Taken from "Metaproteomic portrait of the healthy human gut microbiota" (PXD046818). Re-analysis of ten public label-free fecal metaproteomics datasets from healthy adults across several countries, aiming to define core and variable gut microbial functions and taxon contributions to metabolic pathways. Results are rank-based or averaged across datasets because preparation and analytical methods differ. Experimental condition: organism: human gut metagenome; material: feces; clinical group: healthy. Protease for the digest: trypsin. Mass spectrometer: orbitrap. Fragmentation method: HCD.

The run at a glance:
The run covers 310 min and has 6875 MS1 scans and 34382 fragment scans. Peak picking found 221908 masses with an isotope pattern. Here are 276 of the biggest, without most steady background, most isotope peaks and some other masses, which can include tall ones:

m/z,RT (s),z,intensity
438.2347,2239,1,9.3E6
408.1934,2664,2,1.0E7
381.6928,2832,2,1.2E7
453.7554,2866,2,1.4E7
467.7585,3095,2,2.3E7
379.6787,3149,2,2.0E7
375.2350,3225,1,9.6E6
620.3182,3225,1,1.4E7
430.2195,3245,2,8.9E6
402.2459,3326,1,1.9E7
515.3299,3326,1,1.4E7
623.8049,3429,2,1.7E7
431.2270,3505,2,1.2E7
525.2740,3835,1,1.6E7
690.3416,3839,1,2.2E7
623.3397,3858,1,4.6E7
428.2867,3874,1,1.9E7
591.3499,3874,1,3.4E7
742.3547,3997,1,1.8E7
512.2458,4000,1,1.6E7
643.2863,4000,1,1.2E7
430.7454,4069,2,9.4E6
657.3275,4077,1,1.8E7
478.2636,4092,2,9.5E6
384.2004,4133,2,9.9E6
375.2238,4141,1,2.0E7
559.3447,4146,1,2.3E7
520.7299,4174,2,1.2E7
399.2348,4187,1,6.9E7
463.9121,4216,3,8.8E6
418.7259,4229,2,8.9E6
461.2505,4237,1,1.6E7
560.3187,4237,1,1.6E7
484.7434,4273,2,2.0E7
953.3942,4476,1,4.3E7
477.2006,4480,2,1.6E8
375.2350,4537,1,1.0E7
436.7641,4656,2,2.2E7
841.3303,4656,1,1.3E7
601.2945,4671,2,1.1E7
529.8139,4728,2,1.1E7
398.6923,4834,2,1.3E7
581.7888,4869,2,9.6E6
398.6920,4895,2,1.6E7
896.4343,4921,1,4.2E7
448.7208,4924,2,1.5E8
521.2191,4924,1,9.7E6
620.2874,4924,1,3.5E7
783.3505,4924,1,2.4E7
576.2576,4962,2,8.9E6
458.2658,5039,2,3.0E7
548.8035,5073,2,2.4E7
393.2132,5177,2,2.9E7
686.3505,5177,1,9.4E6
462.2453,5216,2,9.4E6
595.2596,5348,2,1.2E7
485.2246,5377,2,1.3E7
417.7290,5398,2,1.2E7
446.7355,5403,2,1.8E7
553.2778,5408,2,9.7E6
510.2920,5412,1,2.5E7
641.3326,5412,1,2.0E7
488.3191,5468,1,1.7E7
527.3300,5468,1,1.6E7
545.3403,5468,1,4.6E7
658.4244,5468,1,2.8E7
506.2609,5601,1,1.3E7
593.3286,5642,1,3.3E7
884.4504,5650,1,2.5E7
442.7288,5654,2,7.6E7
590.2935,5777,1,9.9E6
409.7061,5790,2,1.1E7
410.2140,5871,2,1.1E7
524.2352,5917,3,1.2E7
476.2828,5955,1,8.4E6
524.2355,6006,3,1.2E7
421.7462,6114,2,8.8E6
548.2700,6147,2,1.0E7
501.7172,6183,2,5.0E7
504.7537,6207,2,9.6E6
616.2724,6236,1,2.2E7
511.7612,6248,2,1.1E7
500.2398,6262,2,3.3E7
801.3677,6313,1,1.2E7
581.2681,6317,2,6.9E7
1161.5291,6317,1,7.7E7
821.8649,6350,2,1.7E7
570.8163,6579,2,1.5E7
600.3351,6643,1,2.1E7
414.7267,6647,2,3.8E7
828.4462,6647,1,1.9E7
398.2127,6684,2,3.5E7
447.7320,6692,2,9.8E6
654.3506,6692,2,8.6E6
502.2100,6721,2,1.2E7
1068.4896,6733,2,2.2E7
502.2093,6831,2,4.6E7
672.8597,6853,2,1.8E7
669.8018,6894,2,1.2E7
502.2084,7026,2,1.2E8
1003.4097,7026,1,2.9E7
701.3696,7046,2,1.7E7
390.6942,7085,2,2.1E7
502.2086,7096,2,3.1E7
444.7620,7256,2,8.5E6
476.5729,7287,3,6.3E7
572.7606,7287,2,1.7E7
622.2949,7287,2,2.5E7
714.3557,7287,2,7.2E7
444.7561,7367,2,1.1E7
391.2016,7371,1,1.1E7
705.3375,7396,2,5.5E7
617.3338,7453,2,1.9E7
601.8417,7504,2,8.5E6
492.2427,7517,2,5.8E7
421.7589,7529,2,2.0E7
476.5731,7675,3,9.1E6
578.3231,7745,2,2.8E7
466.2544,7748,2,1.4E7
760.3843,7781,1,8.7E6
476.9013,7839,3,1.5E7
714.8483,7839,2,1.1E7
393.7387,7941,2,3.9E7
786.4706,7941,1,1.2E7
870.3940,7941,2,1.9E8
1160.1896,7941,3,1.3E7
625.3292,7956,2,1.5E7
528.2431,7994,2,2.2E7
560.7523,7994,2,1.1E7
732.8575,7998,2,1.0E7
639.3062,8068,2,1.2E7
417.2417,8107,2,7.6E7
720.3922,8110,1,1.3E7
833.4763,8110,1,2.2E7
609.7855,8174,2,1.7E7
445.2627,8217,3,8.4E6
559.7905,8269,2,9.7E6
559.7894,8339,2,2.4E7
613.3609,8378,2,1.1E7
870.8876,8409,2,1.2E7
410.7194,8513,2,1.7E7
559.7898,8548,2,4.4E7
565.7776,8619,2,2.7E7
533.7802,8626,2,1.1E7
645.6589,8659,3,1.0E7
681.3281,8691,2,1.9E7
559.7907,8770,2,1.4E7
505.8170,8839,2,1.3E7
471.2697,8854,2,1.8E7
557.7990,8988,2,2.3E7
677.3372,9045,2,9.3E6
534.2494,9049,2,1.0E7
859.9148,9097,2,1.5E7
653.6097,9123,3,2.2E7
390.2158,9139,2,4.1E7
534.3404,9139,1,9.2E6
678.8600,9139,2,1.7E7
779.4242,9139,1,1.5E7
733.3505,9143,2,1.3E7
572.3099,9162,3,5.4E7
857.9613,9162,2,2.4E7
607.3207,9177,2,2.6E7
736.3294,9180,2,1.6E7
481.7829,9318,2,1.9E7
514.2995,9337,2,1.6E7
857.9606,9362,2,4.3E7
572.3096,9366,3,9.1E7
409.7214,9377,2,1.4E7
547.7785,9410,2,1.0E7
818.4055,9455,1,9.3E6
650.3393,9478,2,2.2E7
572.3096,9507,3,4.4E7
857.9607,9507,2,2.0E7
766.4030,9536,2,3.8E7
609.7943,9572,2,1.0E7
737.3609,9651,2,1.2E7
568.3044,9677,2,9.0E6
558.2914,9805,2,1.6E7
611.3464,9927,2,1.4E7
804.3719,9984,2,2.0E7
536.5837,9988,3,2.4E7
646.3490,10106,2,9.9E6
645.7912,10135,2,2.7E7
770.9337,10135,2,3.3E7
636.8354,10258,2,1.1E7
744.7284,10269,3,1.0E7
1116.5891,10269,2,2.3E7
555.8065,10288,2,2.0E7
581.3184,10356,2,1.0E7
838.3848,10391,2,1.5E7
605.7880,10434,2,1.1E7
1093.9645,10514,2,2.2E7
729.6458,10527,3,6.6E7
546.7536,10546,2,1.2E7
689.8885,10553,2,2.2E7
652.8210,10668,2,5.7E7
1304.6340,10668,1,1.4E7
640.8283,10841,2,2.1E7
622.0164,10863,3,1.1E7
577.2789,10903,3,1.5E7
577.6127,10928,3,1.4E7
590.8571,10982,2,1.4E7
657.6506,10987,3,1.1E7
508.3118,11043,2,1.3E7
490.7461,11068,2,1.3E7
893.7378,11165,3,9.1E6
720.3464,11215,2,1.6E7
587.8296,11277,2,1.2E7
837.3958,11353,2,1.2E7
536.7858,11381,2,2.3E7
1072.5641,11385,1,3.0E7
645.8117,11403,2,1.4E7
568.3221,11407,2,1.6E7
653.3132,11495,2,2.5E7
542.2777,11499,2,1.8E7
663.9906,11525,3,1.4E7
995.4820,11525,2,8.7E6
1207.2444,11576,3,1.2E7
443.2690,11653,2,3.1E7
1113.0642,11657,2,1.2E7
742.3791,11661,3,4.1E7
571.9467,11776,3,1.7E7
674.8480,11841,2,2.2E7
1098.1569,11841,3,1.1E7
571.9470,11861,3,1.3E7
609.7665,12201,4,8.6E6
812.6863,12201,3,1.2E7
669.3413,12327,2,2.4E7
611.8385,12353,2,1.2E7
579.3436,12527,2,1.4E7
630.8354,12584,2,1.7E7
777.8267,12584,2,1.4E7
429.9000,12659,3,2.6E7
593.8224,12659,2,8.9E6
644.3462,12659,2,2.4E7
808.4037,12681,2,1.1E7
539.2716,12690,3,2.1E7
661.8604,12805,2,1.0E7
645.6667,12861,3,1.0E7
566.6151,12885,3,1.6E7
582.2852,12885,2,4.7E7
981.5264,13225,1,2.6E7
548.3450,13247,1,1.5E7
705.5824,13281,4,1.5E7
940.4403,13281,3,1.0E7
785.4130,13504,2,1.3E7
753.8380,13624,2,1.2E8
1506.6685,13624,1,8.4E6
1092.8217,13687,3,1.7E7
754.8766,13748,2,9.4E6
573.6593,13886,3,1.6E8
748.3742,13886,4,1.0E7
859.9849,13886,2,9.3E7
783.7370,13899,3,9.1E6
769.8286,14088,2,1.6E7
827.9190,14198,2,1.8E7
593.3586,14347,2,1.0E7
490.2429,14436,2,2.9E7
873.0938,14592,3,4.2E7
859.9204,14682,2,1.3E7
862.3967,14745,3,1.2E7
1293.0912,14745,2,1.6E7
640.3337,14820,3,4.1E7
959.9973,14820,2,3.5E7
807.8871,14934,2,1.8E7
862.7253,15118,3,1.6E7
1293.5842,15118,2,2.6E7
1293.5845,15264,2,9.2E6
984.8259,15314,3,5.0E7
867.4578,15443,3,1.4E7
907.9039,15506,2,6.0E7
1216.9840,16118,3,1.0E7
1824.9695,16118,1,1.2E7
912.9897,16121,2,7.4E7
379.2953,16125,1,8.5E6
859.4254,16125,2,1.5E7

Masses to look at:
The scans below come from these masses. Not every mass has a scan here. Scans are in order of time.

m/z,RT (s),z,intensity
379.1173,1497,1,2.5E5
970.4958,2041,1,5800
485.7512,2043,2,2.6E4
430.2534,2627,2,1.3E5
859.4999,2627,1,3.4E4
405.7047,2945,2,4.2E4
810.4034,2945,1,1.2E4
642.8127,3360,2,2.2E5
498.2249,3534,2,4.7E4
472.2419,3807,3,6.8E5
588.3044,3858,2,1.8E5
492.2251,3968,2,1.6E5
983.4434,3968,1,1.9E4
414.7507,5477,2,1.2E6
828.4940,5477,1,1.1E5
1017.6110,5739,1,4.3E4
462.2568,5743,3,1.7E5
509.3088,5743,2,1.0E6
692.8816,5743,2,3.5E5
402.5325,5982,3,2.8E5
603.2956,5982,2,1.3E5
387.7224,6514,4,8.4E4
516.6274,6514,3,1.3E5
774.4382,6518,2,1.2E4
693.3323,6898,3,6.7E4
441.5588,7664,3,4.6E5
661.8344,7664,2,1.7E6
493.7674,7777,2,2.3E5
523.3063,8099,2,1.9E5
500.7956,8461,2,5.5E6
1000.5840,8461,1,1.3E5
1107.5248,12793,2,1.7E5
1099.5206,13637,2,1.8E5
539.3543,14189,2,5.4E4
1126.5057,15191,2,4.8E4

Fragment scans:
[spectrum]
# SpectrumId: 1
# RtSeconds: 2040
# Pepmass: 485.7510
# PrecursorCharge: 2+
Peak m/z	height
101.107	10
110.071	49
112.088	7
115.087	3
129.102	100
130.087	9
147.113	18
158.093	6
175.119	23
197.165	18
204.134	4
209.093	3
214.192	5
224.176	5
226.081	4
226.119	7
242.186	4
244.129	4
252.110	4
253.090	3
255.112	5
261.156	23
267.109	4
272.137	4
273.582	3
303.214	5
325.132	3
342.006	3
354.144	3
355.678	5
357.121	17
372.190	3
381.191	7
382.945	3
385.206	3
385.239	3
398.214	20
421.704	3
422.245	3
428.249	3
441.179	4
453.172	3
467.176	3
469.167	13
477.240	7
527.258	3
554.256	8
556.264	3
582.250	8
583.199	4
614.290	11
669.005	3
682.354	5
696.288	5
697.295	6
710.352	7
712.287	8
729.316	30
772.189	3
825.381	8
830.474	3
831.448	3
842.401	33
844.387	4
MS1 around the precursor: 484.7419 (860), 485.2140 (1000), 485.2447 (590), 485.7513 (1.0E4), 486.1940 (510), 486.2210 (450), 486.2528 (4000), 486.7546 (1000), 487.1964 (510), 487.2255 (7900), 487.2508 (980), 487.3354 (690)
Possible sequences:
- KLDSEHNK (confidence 0.99)
Peak annotations: 101.107 a1; 110.071 immonium H; 129.102 y1-H2O; 130.087 y1-NH3; 147.113 y1; 214.192 a2; 224.176 b2-H2O; 242.186 b2; 244.129 y2-NH3; 252.110 int(HN); 261.156 y2; 267.109 int(EH); 354.144 int(SEH); 355.678 b6++; 381.191 y3-NH3; 398.214 y3; 421.704 y7++; 469.167 int(DSEH); 477.240 precursor-NH3++; 527.258 y4; 556.264 b5-NH3; 614.290 y5; 682.354 a6; 710.352 b6; 712.287 y6-NH3; 729.316 y6; 825.381 y7-NH3; 842.401 y7

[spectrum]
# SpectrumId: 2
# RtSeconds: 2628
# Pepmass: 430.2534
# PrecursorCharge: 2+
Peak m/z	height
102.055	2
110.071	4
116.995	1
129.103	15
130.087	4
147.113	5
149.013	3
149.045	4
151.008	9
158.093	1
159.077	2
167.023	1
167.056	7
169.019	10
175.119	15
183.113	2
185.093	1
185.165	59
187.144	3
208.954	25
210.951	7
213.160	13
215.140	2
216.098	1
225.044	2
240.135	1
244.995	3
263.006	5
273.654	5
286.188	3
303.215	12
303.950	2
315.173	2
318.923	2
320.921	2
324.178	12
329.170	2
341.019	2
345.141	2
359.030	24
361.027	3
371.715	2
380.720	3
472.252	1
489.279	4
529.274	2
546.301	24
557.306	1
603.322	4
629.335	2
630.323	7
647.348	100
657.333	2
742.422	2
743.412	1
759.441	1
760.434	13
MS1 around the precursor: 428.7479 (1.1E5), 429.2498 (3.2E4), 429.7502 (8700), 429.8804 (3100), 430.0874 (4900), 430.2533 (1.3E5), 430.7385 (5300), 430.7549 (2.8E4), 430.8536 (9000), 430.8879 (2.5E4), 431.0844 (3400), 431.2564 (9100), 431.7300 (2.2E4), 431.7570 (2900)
Possible sequences:
- VITGGEKR (confidence 0.99)
Peak annotations: 102.055 immonium E; 158.093 y1-NH3; 159.077 int(TG); 175.119 y1; 185.165 a2; 187.144 int(IT-CO); 213.160 b2; 215.140 int(IT); 216.098 int(TGG); 273.654 y5++; 286.188 y2-NH3; 303.215 y2; 315.173 y6-H2O++; 324.178 y6++; 345.141 int(TGGE); 371.715 y7-H2O++; 380.720 y7++; 472.252 y4-NH3; 489.279 y4; 529.274 y5-NH3; 546.301 y5; 629.335 y6-H2O; 630.323 y6-NH3; 647.348 y6; 742.422 y7-H2O; 743.412 y7-NH3; 760.434 y7

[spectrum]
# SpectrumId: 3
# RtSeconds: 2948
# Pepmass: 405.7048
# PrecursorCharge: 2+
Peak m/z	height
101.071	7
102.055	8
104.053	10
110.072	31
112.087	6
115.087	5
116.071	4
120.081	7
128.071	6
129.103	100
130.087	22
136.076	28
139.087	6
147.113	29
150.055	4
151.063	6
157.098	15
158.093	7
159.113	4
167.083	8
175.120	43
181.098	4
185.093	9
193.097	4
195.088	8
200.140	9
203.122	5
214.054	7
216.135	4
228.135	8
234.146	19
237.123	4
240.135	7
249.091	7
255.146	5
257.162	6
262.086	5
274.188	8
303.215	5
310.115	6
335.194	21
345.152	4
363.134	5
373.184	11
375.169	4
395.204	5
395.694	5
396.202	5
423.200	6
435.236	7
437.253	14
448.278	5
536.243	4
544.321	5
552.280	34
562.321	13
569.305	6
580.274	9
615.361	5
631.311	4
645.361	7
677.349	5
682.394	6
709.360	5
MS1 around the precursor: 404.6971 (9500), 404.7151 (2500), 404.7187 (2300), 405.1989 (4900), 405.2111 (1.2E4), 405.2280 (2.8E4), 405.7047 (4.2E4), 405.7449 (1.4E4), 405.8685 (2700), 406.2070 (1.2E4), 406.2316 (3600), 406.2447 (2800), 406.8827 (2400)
Possible sequences:
- TM[Oxidation]NITSK (confidence 0.99)
Peak annotations: 104.053 immonium M; 129.103 y1-H2O; 130.087 y1-NH3; 147.113 y1; 185.093 b2-CH4SO; 216.135 y2-H2O; 234.146 y2; 249.091 b2; 335.194 y3; 363.134 b3; 375.169 int(M[Oxidation]NI); 448.278 y4; 562.321 y5; 645.361 y6-CH4SO; 709.360 y6

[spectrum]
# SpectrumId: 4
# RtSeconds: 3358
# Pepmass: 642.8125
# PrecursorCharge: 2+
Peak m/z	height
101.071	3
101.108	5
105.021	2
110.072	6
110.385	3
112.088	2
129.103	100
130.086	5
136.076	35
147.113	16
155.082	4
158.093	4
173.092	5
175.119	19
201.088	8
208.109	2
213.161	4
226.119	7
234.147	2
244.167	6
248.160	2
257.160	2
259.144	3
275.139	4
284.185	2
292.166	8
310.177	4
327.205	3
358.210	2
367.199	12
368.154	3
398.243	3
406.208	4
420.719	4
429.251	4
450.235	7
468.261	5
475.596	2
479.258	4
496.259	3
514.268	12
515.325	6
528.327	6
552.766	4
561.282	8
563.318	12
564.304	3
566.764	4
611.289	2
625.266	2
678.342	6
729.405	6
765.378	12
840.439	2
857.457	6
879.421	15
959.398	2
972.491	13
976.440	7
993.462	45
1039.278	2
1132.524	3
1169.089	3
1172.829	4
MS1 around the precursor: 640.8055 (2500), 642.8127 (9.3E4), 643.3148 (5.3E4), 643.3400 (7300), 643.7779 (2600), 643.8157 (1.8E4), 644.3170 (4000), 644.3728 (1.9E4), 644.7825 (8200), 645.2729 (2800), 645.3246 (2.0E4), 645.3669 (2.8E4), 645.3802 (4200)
Possible sequences:
- YKNNSDISSTR (confidence 0.99)
Peak annotations: 101.108 immonium K; 112.088 immonium R-NH3; 136.076 immonium Y; 158.093 y1-NH3; 175.119 y1; 259.144 y2-NH3; 275.139 b2-NH3; 292.166 b2; 406.208 b3; 450.235 y4; 552.766 y10-NH3++; 561.282 y10++; 563.318 y5; 678.342 y6; 765.378 y7; 879.421 y8; 976.440 y9-NH3; 993.462 y9

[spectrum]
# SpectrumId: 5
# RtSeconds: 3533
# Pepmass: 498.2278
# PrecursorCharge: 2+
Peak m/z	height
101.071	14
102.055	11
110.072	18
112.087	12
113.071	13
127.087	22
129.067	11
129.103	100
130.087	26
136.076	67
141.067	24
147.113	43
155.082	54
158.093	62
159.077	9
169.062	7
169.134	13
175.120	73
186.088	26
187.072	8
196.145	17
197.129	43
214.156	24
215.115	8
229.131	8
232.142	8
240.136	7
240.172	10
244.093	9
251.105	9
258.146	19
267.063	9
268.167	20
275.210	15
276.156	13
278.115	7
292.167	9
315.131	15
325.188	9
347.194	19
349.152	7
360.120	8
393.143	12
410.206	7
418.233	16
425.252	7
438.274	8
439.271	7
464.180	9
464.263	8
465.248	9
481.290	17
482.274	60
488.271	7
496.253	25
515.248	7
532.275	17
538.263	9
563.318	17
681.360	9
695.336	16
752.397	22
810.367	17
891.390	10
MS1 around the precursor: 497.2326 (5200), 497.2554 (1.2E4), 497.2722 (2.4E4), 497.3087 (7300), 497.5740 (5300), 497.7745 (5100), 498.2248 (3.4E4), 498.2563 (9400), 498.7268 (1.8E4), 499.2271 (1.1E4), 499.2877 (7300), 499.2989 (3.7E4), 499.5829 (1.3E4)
Possible sequences:
- NADYNAAEK (confidence 0.99)
Peak annotations: 102.055 immonium E; 129.103 y1-H2O; 130.087 y1-NH3; 136.076 immonium Y; 147.113 y1; 158.093 a2; 169.062 b2-NH3; 186.088 b2; 258.146 y2-H2O; 276.156 y2; 347.194 y3; 349.152 int(YNA); 393.143 int(DYN); 418.233 y4; 464.180 b4; 515.248 y5-NH3; 532.275 y5; 695.336 y6; 810.367 y7

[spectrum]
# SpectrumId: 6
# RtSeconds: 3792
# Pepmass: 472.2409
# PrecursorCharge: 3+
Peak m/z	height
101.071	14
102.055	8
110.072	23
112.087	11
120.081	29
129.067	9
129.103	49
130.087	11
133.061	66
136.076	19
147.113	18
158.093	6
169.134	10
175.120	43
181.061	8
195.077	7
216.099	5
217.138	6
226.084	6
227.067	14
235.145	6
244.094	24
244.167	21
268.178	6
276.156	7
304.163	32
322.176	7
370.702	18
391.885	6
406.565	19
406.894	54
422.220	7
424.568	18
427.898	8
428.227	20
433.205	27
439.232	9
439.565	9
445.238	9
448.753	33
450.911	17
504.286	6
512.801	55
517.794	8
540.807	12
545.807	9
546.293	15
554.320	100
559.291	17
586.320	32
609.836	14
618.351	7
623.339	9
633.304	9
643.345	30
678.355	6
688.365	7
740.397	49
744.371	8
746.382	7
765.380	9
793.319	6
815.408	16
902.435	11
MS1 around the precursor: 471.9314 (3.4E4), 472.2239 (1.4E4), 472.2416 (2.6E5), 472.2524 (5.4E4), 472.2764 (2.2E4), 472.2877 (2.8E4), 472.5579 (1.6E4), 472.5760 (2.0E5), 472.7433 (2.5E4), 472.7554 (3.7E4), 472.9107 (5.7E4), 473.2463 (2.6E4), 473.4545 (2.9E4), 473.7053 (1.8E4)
Possible sequences:
- DQM[Oxidation]KRPPLEER (confidence 0.99)
Peak annotations: 101.071 immonium Q; 102.055 immonium E; 112.087 immonium R-NH3; 158.093 y1-NH3; 175.120 y1; 216.099 a2; 226.084 b2-H2O; 227.067 b2-NH3; 244.094 b2; 304.163 y2; 322.176 y5++; 370.702 y6++; 433.205 y3; 448.753 y7++; 450.911 precursor-CH4SO+++; 504.286 y8-NH3++; 512.801 y8++; 546.293 y4; 554.320 y9-CH4SO++; 586.320 y9++; 643.345 y5; 740.397 y6

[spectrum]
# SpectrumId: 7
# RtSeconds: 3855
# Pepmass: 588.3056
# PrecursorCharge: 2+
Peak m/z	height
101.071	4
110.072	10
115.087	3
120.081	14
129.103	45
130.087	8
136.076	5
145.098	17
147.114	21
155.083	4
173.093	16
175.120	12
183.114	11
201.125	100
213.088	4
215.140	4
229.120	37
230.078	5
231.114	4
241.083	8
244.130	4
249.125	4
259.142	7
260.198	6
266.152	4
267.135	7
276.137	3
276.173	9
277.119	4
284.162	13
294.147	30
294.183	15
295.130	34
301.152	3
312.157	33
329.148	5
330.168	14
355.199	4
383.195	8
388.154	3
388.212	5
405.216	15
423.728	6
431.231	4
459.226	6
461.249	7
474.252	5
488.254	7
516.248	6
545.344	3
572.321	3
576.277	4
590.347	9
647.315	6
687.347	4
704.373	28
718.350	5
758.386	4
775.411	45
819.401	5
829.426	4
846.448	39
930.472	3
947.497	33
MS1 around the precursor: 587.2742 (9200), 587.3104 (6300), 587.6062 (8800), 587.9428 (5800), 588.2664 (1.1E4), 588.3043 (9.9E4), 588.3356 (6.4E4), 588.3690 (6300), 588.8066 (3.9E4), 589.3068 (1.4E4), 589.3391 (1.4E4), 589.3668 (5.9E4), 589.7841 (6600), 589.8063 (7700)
Possible sequences:
- DLTAADGQTRK (confidence 0.99)
Peak annotations: 101.071 immonium Q; 129.103 y1-H2O; 130.087 y1-NH3; 145.098 int(TA-CO); 147.114 y1; 155.083 int(TA-H2O); 173.093 int(TA); 201.125 a2; 215.140 int(LT); 229.120 b2; 244.130 int(TAA); 312.157 b3-H2O; 330.168 b3; 383.195 b4-H2O; 388.212 y7++; 423.728 y8++; 474.252 y9++; 572.321 y5-NH3; 687.347 y6-NH3; 704.373 y6; 758.386 y7-NH3; 775.411 y7; 829.426 y8-NH3; 846.448 y8; 930.472 y9-NH3; 947.497 y9

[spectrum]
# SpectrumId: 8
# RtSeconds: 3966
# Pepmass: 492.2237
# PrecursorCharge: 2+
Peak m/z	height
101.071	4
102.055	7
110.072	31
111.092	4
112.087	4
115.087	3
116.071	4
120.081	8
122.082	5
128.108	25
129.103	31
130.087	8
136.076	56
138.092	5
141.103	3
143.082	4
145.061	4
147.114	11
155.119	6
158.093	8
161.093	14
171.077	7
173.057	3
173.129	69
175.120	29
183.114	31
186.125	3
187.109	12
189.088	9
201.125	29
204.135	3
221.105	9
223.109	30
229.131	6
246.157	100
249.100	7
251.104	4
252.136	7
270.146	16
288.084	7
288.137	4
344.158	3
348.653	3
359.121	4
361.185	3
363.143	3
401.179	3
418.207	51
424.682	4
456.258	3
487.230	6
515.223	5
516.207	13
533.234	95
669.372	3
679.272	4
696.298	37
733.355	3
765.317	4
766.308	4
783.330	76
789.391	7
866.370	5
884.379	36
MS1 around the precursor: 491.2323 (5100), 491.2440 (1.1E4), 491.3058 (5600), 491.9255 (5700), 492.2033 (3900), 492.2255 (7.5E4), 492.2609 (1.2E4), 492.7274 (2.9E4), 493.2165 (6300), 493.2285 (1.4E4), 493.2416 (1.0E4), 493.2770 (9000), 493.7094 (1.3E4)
Possible sequences:
- VTSYN[Deamidated]GDAR (confidence 0.99)
Peak annotations: 112.087 immonium R-NH3; 136.076 immonium Y; 145.061 int(N[Deamidated]G-CO); 158.093 y1-NH3; 161.093 int(TS-CO); 171.077 int(TS-H2O); 173.057 int(N[Deamidated]G); 173.129 a2; 175.120 y1; 183.114 b2-H2O; 189.088 int(TS); 201.125 b2; 223.109 int(SY-CO); 229.131 y2-NH3; 246.157 y2; 251.104 int(SY); 270.146 b3-H2O; 288.084 int(N[Deamidated]GD); 344.158 y3-NH3; 348.653 y6++; 359.121 int(N[Deamidated]GDA); 361.185 y3; 401.179 y4-NH3; 418.207 y4; 515.223 y5-H2O; 516.207 y5-NH3; 533.234 y5; 679.272 y6-NH3; 696.298 y6; 765.317 y7-H2O; 766.308 y7-NH3; 783.330 y7; 866.370 y8-H2O; 884.379 y8

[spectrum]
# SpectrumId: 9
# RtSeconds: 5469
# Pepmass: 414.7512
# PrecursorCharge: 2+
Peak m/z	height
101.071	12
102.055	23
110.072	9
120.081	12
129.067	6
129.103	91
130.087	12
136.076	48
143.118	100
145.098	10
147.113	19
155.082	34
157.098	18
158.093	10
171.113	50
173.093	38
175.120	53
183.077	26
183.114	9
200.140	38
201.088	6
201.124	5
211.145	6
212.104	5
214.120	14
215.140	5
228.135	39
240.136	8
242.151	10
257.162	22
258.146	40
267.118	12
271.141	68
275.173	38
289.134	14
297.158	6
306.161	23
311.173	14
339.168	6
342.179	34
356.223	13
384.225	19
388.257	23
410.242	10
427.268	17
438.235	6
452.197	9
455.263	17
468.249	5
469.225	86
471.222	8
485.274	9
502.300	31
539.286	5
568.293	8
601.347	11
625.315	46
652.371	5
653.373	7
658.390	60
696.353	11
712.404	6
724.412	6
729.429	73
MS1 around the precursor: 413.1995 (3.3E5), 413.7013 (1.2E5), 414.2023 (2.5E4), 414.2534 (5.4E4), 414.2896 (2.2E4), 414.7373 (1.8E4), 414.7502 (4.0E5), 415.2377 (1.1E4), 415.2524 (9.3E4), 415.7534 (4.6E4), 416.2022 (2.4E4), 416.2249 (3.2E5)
Possible sequences:
- VAGVNIQK (confidence 0.99)
Peak annotations: 101.071 immonium Q; 129.103 y1-H2O; 130.087 y1-NH3; 143.118 a2; 147.113 y1; 171.113 b2; 200.140 a3; 228.135 b3; 257.162 y2-H2O; 258.146 y2-NH3; 271.141 int(GVN); 275.173 y2; 342.179 int(AGVN); 384.225 int(GVNI); 388.257 y3; 455.263 int(VNIQ); 485.274 y4-NH3; 502.300 y4; 658.390 y6; 712.404 y7-NH3; 729.429 y7
Probable co-eluting peptide: EAGVYMR [z=2] - 175.120 y1; 201.088 b2; 306.161 y2; 469.225 y3; 568.293 y4; 625.315 y5; 696.353 y6

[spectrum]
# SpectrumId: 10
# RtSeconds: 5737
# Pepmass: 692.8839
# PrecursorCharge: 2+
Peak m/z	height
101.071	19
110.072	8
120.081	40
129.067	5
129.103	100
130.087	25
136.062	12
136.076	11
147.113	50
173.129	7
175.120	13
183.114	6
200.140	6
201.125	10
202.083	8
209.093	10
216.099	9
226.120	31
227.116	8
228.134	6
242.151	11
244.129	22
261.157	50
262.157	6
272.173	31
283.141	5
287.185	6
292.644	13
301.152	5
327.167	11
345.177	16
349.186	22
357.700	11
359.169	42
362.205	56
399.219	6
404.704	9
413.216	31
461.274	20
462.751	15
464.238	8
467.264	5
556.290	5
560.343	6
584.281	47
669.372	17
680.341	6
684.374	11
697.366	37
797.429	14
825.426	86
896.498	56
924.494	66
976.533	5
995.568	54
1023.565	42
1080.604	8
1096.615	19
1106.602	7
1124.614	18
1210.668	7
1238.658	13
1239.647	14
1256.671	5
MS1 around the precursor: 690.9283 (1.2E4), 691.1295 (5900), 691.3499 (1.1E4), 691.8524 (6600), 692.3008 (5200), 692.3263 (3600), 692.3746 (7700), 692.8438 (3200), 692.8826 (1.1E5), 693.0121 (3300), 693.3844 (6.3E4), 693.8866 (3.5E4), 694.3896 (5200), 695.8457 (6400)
Possible sequences:
- SRDPQLQVVTNK (confidence 0.99)
Peak annotations: 101.071 immonium Q; 129.103 y1-H2O; 130.087 y1-NH3; 147.113 y1; 173.129 int(VT-CO); 183.114 int(VT-H2O); 200.140 int(QV-CO); 201.125 int(VT); 216.099 int(TN); 226.120 int(PQ); 227.116 b2-NH3; 228.134 int(QV); 242.151 int(QL); 244.129 y2-NH3; 261.157 y2; 345.177 y3-NH3; 349.186 b6++; 359.169 b3; 362.205 y3; 404.704 b7-NH3++; 413.216 b7++; 461.274 y4; 462.751 b8++; 467.264 int(PQLQ); 556.290 a5; 560.343 y5; 584.281 b5; 669.372 a6; 680.341 b6-NH3; 684.374 precursor-NH3++; 697.366 b6; 797.429 a7; 825.426 b7; 896.498 a8; 924.494 b8; 995.568 a9; 1023.565 b9; 1096.615 a10; 1106.602 b10-H2O; 1124.614 b10; 1238.658 b11

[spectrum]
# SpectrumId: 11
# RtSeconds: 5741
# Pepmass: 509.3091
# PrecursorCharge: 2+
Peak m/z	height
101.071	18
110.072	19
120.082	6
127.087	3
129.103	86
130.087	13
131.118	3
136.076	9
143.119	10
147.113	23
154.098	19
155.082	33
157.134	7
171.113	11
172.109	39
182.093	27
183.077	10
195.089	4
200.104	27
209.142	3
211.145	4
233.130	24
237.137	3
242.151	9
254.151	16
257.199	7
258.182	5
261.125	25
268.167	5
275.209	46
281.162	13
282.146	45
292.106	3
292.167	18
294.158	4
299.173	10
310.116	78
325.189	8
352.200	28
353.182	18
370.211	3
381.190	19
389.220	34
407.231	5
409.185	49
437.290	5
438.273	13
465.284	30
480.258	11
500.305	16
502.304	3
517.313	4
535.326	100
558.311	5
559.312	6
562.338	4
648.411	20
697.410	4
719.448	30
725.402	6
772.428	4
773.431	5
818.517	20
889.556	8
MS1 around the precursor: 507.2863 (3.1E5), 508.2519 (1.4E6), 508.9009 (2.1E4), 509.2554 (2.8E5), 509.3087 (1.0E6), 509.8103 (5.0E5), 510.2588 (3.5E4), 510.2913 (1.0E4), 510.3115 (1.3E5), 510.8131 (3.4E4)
Possible sequences:
- QAVALPYKK (confidence 0.99)
Peak annotations: 101.071 a1; 129.103 y1-H2O; 130.087 y1-NH3; 136.076 immonium Y; 143.119 int(AV-CO); 147.113 y1; 171.113 int(AV); 172.109 a2; 182.093 b2-H2O; 183.077 b2-NH3; 200.104 b2; 211.145 int(LP); 233.130 int(PY-CO); 242.151 int(AVA); 257.199 y2-H2O; 258.182 y2-NH3; 261.125 int(PY); 268.167 y4++; 275.209 y2; 281.162 b3-H2O; 282.146 b3-NH3; 292.167 int(YK); 299.173 b3; 352.200 b4-H2O; 353.182 b4-NH3; 370.211 b4; 389.220 int(PYK); 438.273 y3; 465.284 b5-H2O; 500.305 precursor-H2O++; 502.304 int(LPYK); 517.313 y4-H2O; 535.326 y4; 562.338 b6-H2O; 648.411 y5; 719.448 y6; 725.402 b7-H2O; 818.517 y7; 889.556 y8

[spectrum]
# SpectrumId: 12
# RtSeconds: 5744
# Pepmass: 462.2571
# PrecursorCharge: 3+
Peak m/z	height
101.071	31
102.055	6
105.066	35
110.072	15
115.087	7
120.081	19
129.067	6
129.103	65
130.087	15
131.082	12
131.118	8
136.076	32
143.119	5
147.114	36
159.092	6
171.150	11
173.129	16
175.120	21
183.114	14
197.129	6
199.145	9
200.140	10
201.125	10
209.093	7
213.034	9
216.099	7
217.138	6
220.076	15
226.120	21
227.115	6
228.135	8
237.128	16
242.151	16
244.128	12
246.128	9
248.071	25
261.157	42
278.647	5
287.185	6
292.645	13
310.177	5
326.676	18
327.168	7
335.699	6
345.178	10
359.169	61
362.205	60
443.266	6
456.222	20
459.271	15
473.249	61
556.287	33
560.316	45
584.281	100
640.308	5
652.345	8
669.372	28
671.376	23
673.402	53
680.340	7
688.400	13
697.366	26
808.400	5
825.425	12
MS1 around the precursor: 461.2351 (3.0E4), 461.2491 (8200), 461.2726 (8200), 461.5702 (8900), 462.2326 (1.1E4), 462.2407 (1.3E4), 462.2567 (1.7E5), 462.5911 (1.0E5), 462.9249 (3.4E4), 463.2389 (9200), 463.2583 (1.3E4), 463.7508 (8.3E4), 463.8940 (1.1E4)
The same neutral mass as scan 10, in a different charge state and at about the same time. Shared peaks include that scan's b3, b5, b6, b7, y1, y2 and y3.
Possible sequences:
- SRDPQLQVVTNK (confidence 0.99)
Peak annotations: 101.071 immonium Q; 129.103 y1-H2O; 130.087 y1-NH3; 131.082 y2++; 147.114 y1; 227.115 b2-NH3; 244.128 y2-NH3; 261.157 y2; 292.645 b5++; 335.699 y6-H2O++; 345.178 y3-NH3; 359.169 b3; 362.205 y3; 443.266 y4-H2O; 456.222 b4; 556.287 a5; 584.281 b5; 669.372 a6; 671.376 y6-NH3; 680.340 b6-NH3; 688.400 y6; 697.366 b6; 808.400 b7-NH3; 825.425 b7

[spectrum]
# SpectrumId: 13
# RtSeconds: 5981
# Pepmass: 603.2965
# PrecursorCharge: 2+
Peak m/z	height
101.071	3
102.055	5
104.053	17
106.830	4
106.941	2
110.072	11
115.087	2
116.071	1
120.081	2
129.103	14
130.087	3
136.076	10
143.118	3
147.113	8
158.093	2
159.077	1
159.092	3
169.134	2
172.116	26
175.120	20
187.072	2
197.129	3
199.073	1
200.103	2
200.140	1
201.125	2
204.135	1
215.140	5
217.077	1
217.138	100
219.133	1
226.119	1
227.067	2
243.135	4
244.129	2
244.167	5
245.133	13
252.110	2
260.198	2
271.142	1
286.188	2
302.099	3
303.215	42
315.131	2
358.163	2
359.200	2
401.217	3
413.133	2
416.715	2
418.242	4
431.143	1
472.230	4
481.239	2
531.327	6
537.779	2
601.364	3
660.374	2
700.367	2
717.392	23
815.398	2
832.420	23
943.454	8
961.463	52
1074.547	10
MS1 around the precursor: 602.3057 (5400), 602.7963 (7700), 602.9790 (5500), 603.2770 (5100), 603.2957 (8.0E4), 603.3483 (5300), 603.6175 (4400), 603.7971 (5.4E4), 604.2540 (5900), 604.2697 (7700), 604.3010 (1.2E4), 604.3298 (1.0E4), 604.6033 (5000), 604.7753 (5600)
Possible sequences:
- MIEDGELDKR (confidence 0.99)
Peak annotations: 102.055 immonium E; 104.053 immonium M; 158.093 y1-NH3; 159.077 int(GE-CO); 175.120 y1; 187.072 int(GE); 215.140 int(IE-CO); 217.138 a2; 243.135 int(IE); 244.129 int(DK); 245.133 b2; 286.188 y2-NH3; 302.099 int(EDG); 303.215 y2; 358.163 int(IED); 359.200 y6++; 401.217 y3-NH3; 416.715 y7++; 418.242 y3; 431.143 int(EDGE); 472.230 y8-H2O++; 481.239 y8++; 531.327 y4; 537.779 y9++; 660.374 y5; 700.367 y6-NH3; 717.392 y6; 815.398 y7-NH3; 832.420 y7; 943.454 y8-H2O; 961.463 y8; 1074.547 y9

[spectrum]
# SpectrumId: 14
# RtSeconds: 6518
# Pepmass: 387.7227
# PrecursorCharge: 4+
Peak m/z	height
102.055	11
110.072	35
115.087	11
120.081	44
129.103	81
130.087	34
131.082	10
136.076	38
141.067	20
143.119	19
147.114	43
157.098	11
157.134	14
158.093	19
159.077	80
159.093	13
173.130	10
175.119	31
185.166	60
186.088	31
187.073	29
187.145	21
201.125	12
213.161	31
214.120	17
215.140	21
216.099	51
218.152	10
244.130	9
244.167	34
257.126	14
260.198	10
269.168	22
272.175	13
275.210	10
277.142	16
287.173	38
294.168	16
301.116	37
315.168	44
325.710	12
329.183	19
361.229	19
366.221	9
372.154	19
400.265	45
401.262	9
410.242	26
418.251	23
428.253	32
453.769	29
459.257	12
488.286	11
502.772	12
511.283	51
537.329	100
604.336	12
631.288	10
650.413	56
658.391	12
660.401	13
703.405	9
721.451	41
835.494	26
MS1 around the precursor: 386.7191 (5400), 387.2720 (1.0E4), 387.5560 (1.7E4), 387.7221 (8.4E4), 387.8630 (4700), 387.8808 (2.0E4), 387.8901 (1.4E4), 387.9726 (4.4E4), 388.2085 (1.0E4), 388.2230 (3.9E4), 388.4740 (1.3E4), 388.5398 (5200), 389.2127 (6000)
Possible sequences:
- VLTGGVDANALHRPK (confidence 0.99)
Peak annotations: 110.072 immonium H; 129.103 y1-H2O; 130.087 y1-NH3; 131.082 int(TG-CO); 141.067 int(TG-H2O); 147.114 y1; 157.098 int(GV); 158.093 int(AN-CO); 159.077 int(TG); 185.166 a2; 186.088 int(AN); 187.073 int(DA); 187.145 int(LT-CO); 213.161 b2; 214.120 int(GGV); 215.140 int(LT); 216.099 int(TGG); 244.167 y2; 257.126 int(ANA); 269.168 y4++; 294.168 int(HR); 301.116 int(DAN); 315.168 int(TGGV); 325.710 y5++; 329.183 int(LTGG); 361.229 y6++; 372.154 int(DANA); 400.265 y3; 410.242 b5-H2O; 418.251 y7++; 428.253 b5; 453.769 y8++; 502.772 y9-NH3++; 511.283 y9++; 537.329 y4; 650.413 y5; 721.451 y6; 835.494 y7

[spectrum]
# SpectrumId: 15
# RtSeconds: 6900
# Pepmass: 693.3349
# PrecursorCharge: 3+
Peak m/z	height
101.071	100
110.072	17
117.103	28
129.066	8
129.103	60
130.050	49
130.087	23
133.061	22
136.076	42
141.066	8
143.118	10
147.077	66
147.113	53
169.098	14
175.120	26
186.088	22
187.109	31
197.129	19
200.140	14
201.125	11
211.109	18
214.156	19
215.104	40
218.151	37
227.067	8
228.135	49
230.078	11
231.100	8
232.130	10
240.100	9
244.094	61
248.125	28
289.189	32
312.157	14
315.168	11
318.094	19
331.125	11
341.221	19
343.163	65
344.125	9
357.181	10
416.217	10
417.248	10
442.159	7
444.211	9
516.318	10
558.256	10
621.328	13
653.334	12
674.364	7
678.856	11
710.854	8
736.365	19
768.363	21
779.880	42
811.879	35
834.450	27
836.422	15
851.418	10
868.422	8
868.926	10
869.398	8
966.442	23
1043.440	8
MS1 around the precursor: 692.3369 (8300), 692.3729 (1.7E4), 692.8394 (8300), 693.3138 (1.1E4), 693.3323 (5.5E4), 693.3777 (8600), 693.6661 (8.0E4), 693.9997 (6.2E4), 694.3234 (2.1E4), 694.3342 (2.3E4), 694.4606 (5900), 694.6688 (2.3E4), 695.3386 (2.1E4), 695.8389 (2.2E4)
Possible sequences:
- VDQLSN[Deamidated]DVNAM[Oxidation]RSDVQAAK (confidence 0.98)
Peak annotations: 101.071 immonium Q; 129.103 y1-H2O; 130.087 y1-NH3; 147.113 y1; 187.109 a2; 200.140 y2-H2O; 201.125 y2-NH3; 215.104 b2; 218.151 y2; 289.189 y3; 315.168 a3; 318.094 int(SN[Deamidated]D); 343.163 b3; 357.181 int(DQL); 417.248 y4; 444.211 int(DQLS); 516.318 y5; 653.334 y12++; 710.854 y13++; 736.365 y14-CH4SO++; 768.363 y14++; 779.880 y15-CH4SO++; 811.879 y15++; 836.422 y16-CH4SO++; 868.422 y16++; 868.926 y16++ 13C; 966.442 b18++

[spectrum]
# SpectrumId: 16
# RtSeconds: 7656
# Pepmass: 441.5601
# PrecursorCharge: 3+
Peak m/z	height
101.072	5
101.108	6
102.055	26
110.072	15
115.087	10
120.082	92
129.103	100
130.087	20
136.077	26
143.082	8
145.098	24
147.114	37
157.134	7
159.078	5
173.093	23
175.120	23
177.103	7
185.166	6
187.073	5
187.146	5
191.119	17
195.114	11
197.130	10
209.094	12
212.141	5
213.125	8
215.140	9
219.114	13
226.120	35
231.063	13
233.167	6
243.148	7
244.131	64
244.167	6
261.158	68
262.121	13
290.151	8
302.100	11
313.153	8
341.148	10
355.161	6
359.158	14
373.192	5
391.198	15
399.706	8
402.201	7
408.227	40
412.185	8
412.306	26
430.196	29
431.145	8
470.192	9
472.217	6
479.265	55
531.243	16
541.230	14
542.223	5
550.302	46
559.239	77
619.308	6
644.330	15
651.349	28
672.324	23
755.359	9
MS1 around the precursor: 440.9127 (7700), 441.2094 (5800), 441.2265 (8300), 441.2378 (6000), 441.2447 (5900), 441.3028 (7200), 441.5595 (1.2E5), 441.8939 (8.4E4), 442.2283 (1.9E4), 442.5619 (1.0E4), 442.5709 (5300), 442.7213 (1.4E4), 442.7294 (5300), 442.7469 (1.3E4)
Possible sequences:
- KDDAELTAAFNK (confidence 0.99)
Peak annotations: 101.108 a1; 102.055 immonium E; 115.087 int(AA-CO); 120.082 immonium F; 129.103 y1-H2O; 130.087 y1-NH3; 143.082 int(AA); 145.098 int(TA-CO); 147.114 y1; 159.078 int(DA-CO); 173.093 int(TA); 187.073 int(DA); 187.146 int(LT-CO); 191.119 int(AF-CO); 197.130 int(LT-H2O); 215.140 int(LT); 219.114 int(AF); 226.120 b2-H2O; 231.063 int(DD); 243.148 y2-H2O; 244.131 b2; 261.158 y2; 262.121 int(FN); 290.151 int(AAF); 302.100 int(DDA); 341.148 b3-H2O; 359.158 b3; 391.198 y3-NH3; 402.201 a4; 408.227 y3; 412.185 b4-H2O; 430.196 b4; 431.145 int(DDAE); 479.265 y4; 531.243 a5; 541.230 b5-H2O; 550.302 y5; 559.239 b5; 644.330 a6; 651.349 y6; 672.324 b6; 755.359 b7-H2O

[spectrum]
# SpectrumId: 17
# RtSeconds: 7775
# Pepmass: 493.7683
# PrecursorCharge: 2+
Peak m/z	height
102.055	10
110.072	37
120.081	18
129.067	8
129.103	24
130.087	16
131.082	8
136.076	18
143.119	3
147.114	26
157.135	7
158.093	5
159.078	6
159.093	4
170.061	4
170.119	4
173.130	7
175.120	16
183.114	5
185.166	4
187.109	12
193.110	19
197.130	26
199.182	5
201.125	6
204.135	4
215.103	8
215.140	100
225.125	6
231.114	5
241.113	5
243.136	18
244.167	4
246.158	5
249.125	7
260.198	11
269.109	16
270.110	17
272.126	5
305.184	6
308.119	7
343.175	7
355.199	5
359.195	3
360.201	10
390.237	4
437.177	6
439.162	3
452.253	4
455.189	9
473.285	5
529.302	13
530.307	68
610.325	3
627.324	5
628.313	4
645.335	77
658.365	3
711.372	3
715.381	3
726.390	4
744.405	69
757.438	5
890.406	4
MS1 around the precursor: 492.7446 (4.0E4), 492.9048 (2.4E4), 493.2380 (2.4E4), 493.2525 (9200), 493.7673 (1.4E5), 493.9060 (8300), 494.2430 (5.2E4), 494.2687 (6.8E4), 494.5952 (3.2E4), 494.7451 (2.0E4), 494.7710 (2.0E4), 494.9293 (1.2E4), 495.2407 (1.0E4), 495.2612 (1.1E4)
Possible sequences:
- EIVDGLNAR (confidence 0.99)
Peak annotations: 102.055 a1; 158.093 y1-NH3; 175.120 y1; 187.109 int(VD-CO); 215.103 int(VD); 215.140 a2; 225.125 b2-H2O; 243.136 b2; 246.158 y2; 272.126 int(VDG); 343.175 y3-NH3; 360.201 y3; 473.285 y4; 530.307 y5; 627.324 y6-H2O; 628.313 y6-NH3; 645.335 y6; 726.390 y7-H2O; 744.405 y7
Probable co-eluting peptide: EFTGTFTGK [z=2] - 147.114 y1; 204.135 y2; 305.184 y3; 452.253 y4; 610.325 y6; 711.372 y7

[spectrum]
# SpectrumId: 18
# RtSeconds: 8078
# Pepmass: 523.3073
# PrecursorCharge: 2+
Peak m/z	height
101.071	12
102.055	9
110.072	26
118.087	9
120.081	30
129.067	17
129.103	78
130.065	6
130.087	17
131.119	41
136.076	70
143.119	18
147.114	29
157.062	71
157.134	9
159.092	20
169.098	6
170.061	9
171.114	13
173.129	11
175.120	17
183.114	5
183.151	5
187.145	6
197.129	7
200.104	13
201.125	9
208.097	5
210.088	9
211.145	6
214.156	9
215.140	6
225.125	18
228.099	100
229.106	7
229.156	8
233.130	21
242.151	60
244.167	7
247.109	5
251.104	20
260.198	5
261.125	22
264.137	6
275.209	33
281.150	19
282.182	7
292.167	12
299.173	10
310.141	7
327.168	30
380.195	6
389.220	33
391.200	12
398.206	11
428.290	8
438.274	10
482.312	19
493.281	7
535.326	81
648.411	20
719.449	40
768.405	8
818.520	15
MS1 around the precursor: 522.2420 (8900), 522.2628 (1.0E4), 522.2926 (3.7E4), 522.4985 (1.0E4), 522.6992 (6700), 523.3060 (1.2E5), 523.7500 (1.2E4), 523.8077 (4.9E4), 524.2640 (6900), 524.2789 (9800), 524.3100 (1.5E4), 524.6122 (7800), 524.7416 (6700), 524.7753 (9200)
Against scan 11, the neutral mass is about 28.00 Da heavier. The peaks in common include scan 11's y1, y2, y3, y4, y5, y6 and y7. Moved by the same mass: that scan's b2 to 228.099, b3 to 327.168, b4 to 398.206.
Possible sequences:
- [Formyl]-QAVALPYKK (confidence 0.75)
Peak annotations: 101.071 immonium Q; 129.067 a1; 129.103 y1-H2O; 130.087 y1-NH3; 136.076 immonium Y; 143.119 int(AV-CO); 147.114 y1; 157.062 b1; 171.114 int(AV); 183.151 int(LP-CO); 200.104 a2; 210.088 b2-H2O; 211.145 int(LP); 228.099 b2; 233.130 int(PY-CO); 242.151 int(AVA); 261.125 int(PY); 275.209 y2; 282.182 int(ALP); 292.167 int(YK); 299.173 a3; 310.141 b3-NH3; 327.168 b3; 380.195 b4-H2O; 389.220 int(PYK); 398.206 b4; 438.274 y3; 493.281 b5-H2O; 535.326 y4; 648.411 y5; 719.449 y6; 818.520 y7

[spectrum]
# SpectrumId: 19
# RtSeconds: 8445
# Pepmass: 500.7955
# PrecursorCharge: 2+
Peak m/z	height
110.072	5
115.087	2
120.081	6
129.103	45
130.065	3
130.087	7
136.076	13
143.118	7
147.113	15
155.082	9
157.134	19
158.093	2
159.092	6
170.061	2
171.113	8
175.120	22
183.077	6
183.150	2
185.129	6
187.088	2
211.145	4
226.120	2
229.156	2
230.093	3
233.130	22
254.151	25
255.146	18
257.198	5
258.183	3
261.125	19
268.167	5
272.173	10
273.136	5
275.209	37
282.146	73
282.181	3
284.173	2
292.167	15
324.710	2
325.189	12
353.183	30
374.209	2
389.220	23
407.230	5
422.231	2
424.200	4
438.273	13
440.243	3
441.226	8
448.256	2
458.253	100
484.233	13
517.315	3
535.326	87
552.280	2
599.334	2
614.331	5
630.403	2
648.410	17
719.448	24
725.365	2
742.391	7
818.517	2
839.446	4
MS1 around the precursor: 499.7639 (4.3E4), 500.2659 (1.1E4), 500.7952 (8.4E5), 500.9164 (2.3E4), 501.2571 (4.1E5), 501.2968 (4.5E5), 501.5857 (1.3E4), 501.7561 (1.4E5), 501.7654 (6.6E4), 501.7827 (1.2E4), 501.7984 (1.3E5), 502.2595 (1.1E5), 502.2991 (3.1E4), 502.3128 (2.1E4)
Against scan 11, this peptide measures about 17.03 Da lighter. Recurring here: that scan's y1, y2, y3, y4, y4++, y5, y6 and y7. Moved by the same mass: scan 11's b2 to 183.077, b3 to 282.146, b4 to 353.183.
Possible sequences:
- [Gln->pyro-Glu]-QAVALPYKK (confidence 0.99)
Peak annotations: 129.103 y1-H2O; 130.087 y1-NH3; 136.076 immonium Y; 143.118 int(AV-CO); 147.113 y1; 155.082 a2; 157.134 int(AL-CO); 171.113 int(AV); 183.077 b2; 183.150 int(LP-CO); 185.129 int(AL); 211.145 int(LP); 233.130 int(PY-CO); 254.151 a3; 257.198 y2-H2O; 258.183 y2-NH3; 261.125 int(PY); 268.167 y4++; 275.209 y2; 282.146 b3; 282.181 int(ALP); 292.167 int(YK); 324.710 y5++; 325.189 a4; 353.183 b4; 374.209 int(LPY); 389.220 int(PYK); 438.273 y3; 448.256 b5-H2O; 517.315 y4-H2O; 535.326 y4; 648.410 y5; 719.448 y6; 818.517 y7

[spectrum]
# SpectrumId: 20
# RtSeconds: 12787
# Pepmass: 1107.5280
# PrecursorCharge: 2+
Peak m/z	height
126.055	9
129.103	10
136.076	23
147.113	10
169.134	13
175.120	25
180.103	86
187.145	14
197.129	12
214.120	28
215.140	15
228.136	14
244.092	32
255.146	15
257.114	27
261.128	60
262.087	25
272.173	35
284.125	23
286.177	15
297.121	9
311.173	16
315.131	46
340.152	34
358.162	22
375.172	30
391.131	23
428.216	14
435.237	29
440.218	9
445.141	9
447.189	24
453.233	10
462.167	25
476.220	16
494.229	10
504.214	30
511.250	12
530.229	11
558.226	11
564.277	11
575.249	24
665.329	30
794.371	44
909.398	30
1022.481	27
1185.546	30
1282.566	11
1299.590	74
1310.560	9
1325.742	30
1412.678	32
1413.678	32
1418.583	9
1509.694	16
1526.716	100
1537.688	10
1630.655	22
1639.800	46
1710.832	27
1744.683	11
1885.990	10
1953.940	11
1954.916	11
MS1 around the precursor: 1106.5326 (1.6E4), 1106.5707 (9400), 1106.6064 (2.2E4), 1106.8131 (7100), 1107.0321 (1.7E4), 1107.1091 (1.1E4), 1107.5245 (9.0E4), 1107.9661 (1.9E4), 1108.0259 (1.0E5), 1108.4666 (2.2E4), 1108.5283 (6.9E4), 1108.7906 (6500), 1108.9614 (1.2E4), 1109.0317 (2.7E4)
Possible sequences:
- LM[Oxidation]NEAININYIDETEYPR (confidence 0.99)
Peak annotations: 136.076 immonium Y; 175.120 y1; 197.129 b2-CH4SO; 228.136 int(IN); 244.092 int(NE); 255.146 y2-NH3; 261.128 b2; 262.087 int(M[Oxidation]N); 272.173 y2; 297.121 int(NEA-H2O); 311.173 b3-CH4SO; 315.131 int(NEA); 340.152 int(IDE-H2O); 358.162 int(IDE); 375.172 b3; 391.131 int(M[Oxidation]NE); 428.216 int(NEAI); 435.237 y3; 440.218 b4-CH4SO; 462.167 int(M[Oxidation]NEA); 476.220 a4; 504.214 b4; 511.250 b5-CH4SO; 558.226 b5-NH3; 564.277 y4; 575.249 b5; 665.329 y5; 794.371 y6; 909.398 y7; 1022.481 y8; 1185.546 y9; 1282.566 y10-NH3; 1299.590 y10; 1412.678 y11; 1413.678 y11 13C; 1509.694 y12-NH3; 1526.716 y12; 1639.800 y13; 1710.832 y14; 1953.940 y16

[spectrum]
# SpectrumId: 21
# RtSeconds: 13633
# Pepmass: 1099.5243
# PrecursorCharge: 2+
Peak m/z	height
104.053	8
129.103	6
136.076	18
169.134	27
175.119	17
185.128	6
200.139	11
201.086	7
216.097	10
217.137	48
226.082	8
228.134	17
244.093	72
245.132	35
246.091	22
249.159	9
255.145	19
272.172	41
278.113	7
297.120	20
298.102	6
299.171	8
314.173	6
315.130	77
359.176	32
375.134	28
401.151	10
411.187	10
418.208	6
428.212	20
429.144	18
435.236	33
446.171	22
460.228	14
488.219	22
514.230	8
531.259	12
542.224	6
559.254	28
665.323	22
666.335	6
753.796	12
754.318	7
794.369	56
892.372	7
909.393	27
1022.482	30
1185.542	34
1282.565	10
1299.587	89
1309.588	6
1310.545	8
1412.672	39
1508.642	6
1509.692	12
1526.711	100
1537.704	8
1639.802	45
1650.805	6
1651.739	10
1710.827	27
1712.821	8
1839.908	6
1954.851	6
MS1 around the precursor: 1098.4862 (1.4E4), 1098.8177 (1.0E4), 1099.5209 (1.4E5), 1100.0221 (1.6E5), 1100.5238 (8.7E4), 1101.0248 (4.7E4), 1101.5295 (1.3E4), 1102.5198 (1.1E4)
Compared with scan 20, this peptide measures about 16.01 Da lighter. The peaks in common include that scan's y7, y8, y9, y10, y11, y12, y13 and y14. Moved by the same mass: that scan's b4 to 488.219, b5 to 559.254.
Possible sequences:
- LMNEAININYIDETEYPR (confidence 0.99)
Peak annotations: 104.053 immonium M; 136.076 immonium Y; 175.119 y1; 185.128 int(AI); 200.139 int(IN-CO); 201.086 int(EA); 216.097 int(NE-CO); 217.137 a2; 226.082 int(NE-H2O); 228.134 int(IN); 244.093 int(NE); 245.132 b2; 246.091 int(MN); 255.145 y2-NH3; 272.172 y2; 278.113 int(NY); 297.120 int(NEA-H2O); 299.171 int(AIN); 314.173 int(EAI); 315.130 int(NEA); 359.176 b3; 375.134 int(MNE); 418.208 y3-NH3; 428.212 int(NEAI); 435.236 y3; 446.171 int(MNEA); 488.219 b4; 531.259 a5; 542.224 b5-NH3; 559.254 b5; 665.323 y5; 794.369 y6; 892.372 y7-NH3; 909.393 y7; 1022.482 y8; 1185.542 y9; 1282.565 y10-NH3; 1299.587 y10; 1412.672 y11; 1509.692 y12-NH3; 1526.711 y12; 1639.802 y13; 1710.827 y14

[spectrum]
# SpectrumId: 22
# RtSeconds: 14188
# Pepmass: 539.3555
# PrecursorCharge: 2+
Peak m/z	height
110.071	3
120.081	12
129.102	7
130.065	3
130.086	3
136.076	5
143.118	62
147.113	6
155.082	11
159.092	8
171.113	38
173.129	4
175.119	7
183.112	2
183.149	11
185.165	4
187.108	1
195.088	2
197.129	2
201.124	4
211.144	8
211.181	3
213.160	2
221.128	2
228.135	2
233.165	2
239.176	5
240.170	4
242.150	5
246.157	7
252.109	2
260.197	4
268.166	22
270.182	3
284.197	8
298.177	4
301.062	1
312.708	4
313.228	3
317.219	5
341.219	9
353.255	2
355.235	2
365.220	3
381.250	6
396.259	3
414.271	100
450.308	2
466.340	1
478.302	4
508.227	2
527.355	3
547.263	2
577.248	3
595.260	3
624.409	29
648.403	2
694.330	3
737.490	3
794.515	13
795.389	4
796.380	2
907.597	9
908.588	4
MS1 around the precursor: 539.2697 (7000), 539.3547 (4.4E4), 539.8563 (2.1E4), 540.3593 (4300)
Possible sequences:
- AVLGLPIPGIK (confidence 0.99)
Peak annotations: 129.102 y1-H2O; 130.086 y1-NH3; 143.118 a2; 147.113 y1; 155.082 int(PG); 171.113 b2; 183.149 int(LP-CO); 185.165 int(VL-CO); 211.144 int(LP); 213.160 int(VL); 260.197 y2; 268.166 int(GLP); 270.182 int(VLG); 284.197 b3; 312.708 y6++; 317.219 y3; 341.219 b4; 365.220 int(PIPG); 381.250 int(LGLP); 396.259 y4-H2O; 414.271 y4; 478.302 int(PIPGI); 527.355 y5; 624.409 y6; 737.490 y7; 794.515 y8; 907.597 y9

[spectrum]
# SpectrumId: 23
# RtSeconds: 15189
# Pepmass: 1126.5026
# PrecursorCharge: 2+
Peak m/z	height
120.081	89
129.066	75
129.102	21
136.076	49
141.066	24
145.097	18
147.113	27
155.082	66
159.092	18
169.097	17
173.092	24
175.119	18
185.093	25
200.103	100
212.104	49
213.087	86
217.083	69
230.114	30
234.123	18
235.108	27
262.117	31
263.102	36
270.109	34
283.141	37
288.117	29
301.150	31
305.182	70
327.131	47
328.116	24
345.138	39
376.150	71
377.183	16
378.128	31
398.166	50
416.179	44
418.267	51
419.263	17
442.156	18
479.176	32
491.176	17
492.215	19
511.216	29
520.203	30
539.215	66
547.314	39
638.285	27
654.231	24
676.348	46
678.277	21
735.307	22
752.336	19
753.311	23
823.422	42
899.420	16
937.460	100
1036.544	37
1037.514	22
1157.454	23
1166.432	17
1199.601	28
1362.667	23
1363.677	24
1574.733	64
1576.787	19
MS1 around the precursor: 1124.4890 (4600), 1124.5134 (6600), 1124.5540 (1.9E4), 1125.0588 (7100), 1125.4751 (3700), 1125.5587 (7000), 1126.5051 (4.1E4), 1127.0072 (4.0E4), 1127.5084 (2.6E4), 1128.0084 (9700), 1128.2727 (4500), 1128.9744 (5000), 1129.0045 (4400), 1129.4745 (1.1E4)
Possible sequences:
- AGATDFDPDYYVNFEEIGTK (confidence 0.99)
Peak annotations: 120.081 immonium F; 129.066 b2; 129.102 y1-H2O; 136.076 immonium Y; 145.097 int(AT-CO); 147.113 y1; 155.082 int(AT-H2O); 173.092 int(AT); 185.093 int(DP-CO); 200.103 b3; 212.104 int(GAT-H2O); 213.087 int(DP); 217.083 int(TD); 230.114 int(GAT); 234.123 int(NF-CO); 235.108 int(DF-CO); 262.117 int(NF); 263.102 int(DF); 270.109 int(ATD-H2O); 283.141 b4-H2O; 288.117 int(ATD); 301.150 b4; 305.182 y3; 328.116 int(DPD); 376.150 int(PDY); 377.183 int(YVN); 378.128 int(DFD); 398.166 b5-H2O; 416.179 b5; 418.267 y4; 479.176 int(TDFD); 491.176 int(DPDY); 520.203 int(NFEE); 539.215 int(PDYY); 547.314 y5; 638.285 int(PDYYV); 676.348 y6; 678.277 b7; 823.422 y7; 937.460 y8; 1036.544 y9; 1199.601 y10; 1362.667 y11; 1363.677 y11 13C; 1574.733 y13

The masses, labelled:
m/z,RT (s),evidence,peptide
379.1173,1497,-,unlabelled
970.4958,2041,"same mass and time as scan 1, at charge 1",KLDSEHNK
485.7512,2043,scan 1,KLDSEHNK
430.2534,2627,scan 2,VITGGEKR
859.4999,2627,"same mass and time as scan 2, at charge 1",VITGGEKR
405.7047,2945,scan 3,TM[Oxidation]NITSK
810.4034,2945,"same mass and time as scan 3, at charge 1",TM[Oxidation]NITSK
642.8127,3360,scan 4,YKNNSDISSTR
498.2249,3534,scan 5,NADYNAAEK
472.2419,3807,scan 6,DQM[Oxidation]KRPPLEER
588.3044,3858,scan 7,DLTAADGQTRK
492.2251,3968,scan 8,VTSYN[Deamidated]GDAR
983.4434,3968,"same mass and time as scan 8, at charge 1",VTSYN[Deamidated]GDAR
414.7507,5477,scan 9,VAGVNIQK
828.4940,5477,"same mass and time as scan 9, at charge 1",VAGVNIQK
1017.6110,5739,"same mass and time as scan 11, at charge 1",QAVALPYKK
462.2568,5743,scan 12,SRDPQLQVVTNK
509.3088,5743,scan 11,QAVALPYKK
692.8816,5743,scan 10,SRDPQLQVVTNK
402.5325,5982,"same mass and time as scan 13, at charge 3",MIEDGELDKR
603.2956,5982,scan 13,MIEDGELDKR
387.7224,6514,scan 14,VLTGGVDANALHRPK
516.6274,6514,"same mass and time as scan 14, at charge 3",VLTGGVDANALHRPK
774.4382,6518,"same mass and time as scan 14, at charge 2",VLTGGVDANALHRPK
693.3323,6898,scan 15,VDQLSN[Deamidated]DVNAM[Oxidation]RSDVQAAK
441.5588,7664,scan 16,KDDAELTAAFNK
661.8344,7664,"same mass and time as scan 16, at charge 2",KDDAELTAAFNK
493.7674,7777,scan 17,EIVDGLNAR
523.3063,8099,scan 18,[Formyl]-QAVALPYKK (uncertain)
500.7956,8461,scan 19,[Gln->pyro-Glu]-QAVALPYKK
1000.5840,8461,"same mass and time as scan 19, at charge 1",[Gln->pyro-Glu]-QAVALPYKK
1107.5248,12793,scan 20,LM[Oxidation]NEAININYIDETEYPR
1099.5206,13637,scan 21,LMNEAININYIDETEYPR
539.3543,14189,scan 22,AVLGLPIPGIK
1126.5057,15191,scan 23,AGATDFDPDYYVNFEEIGTK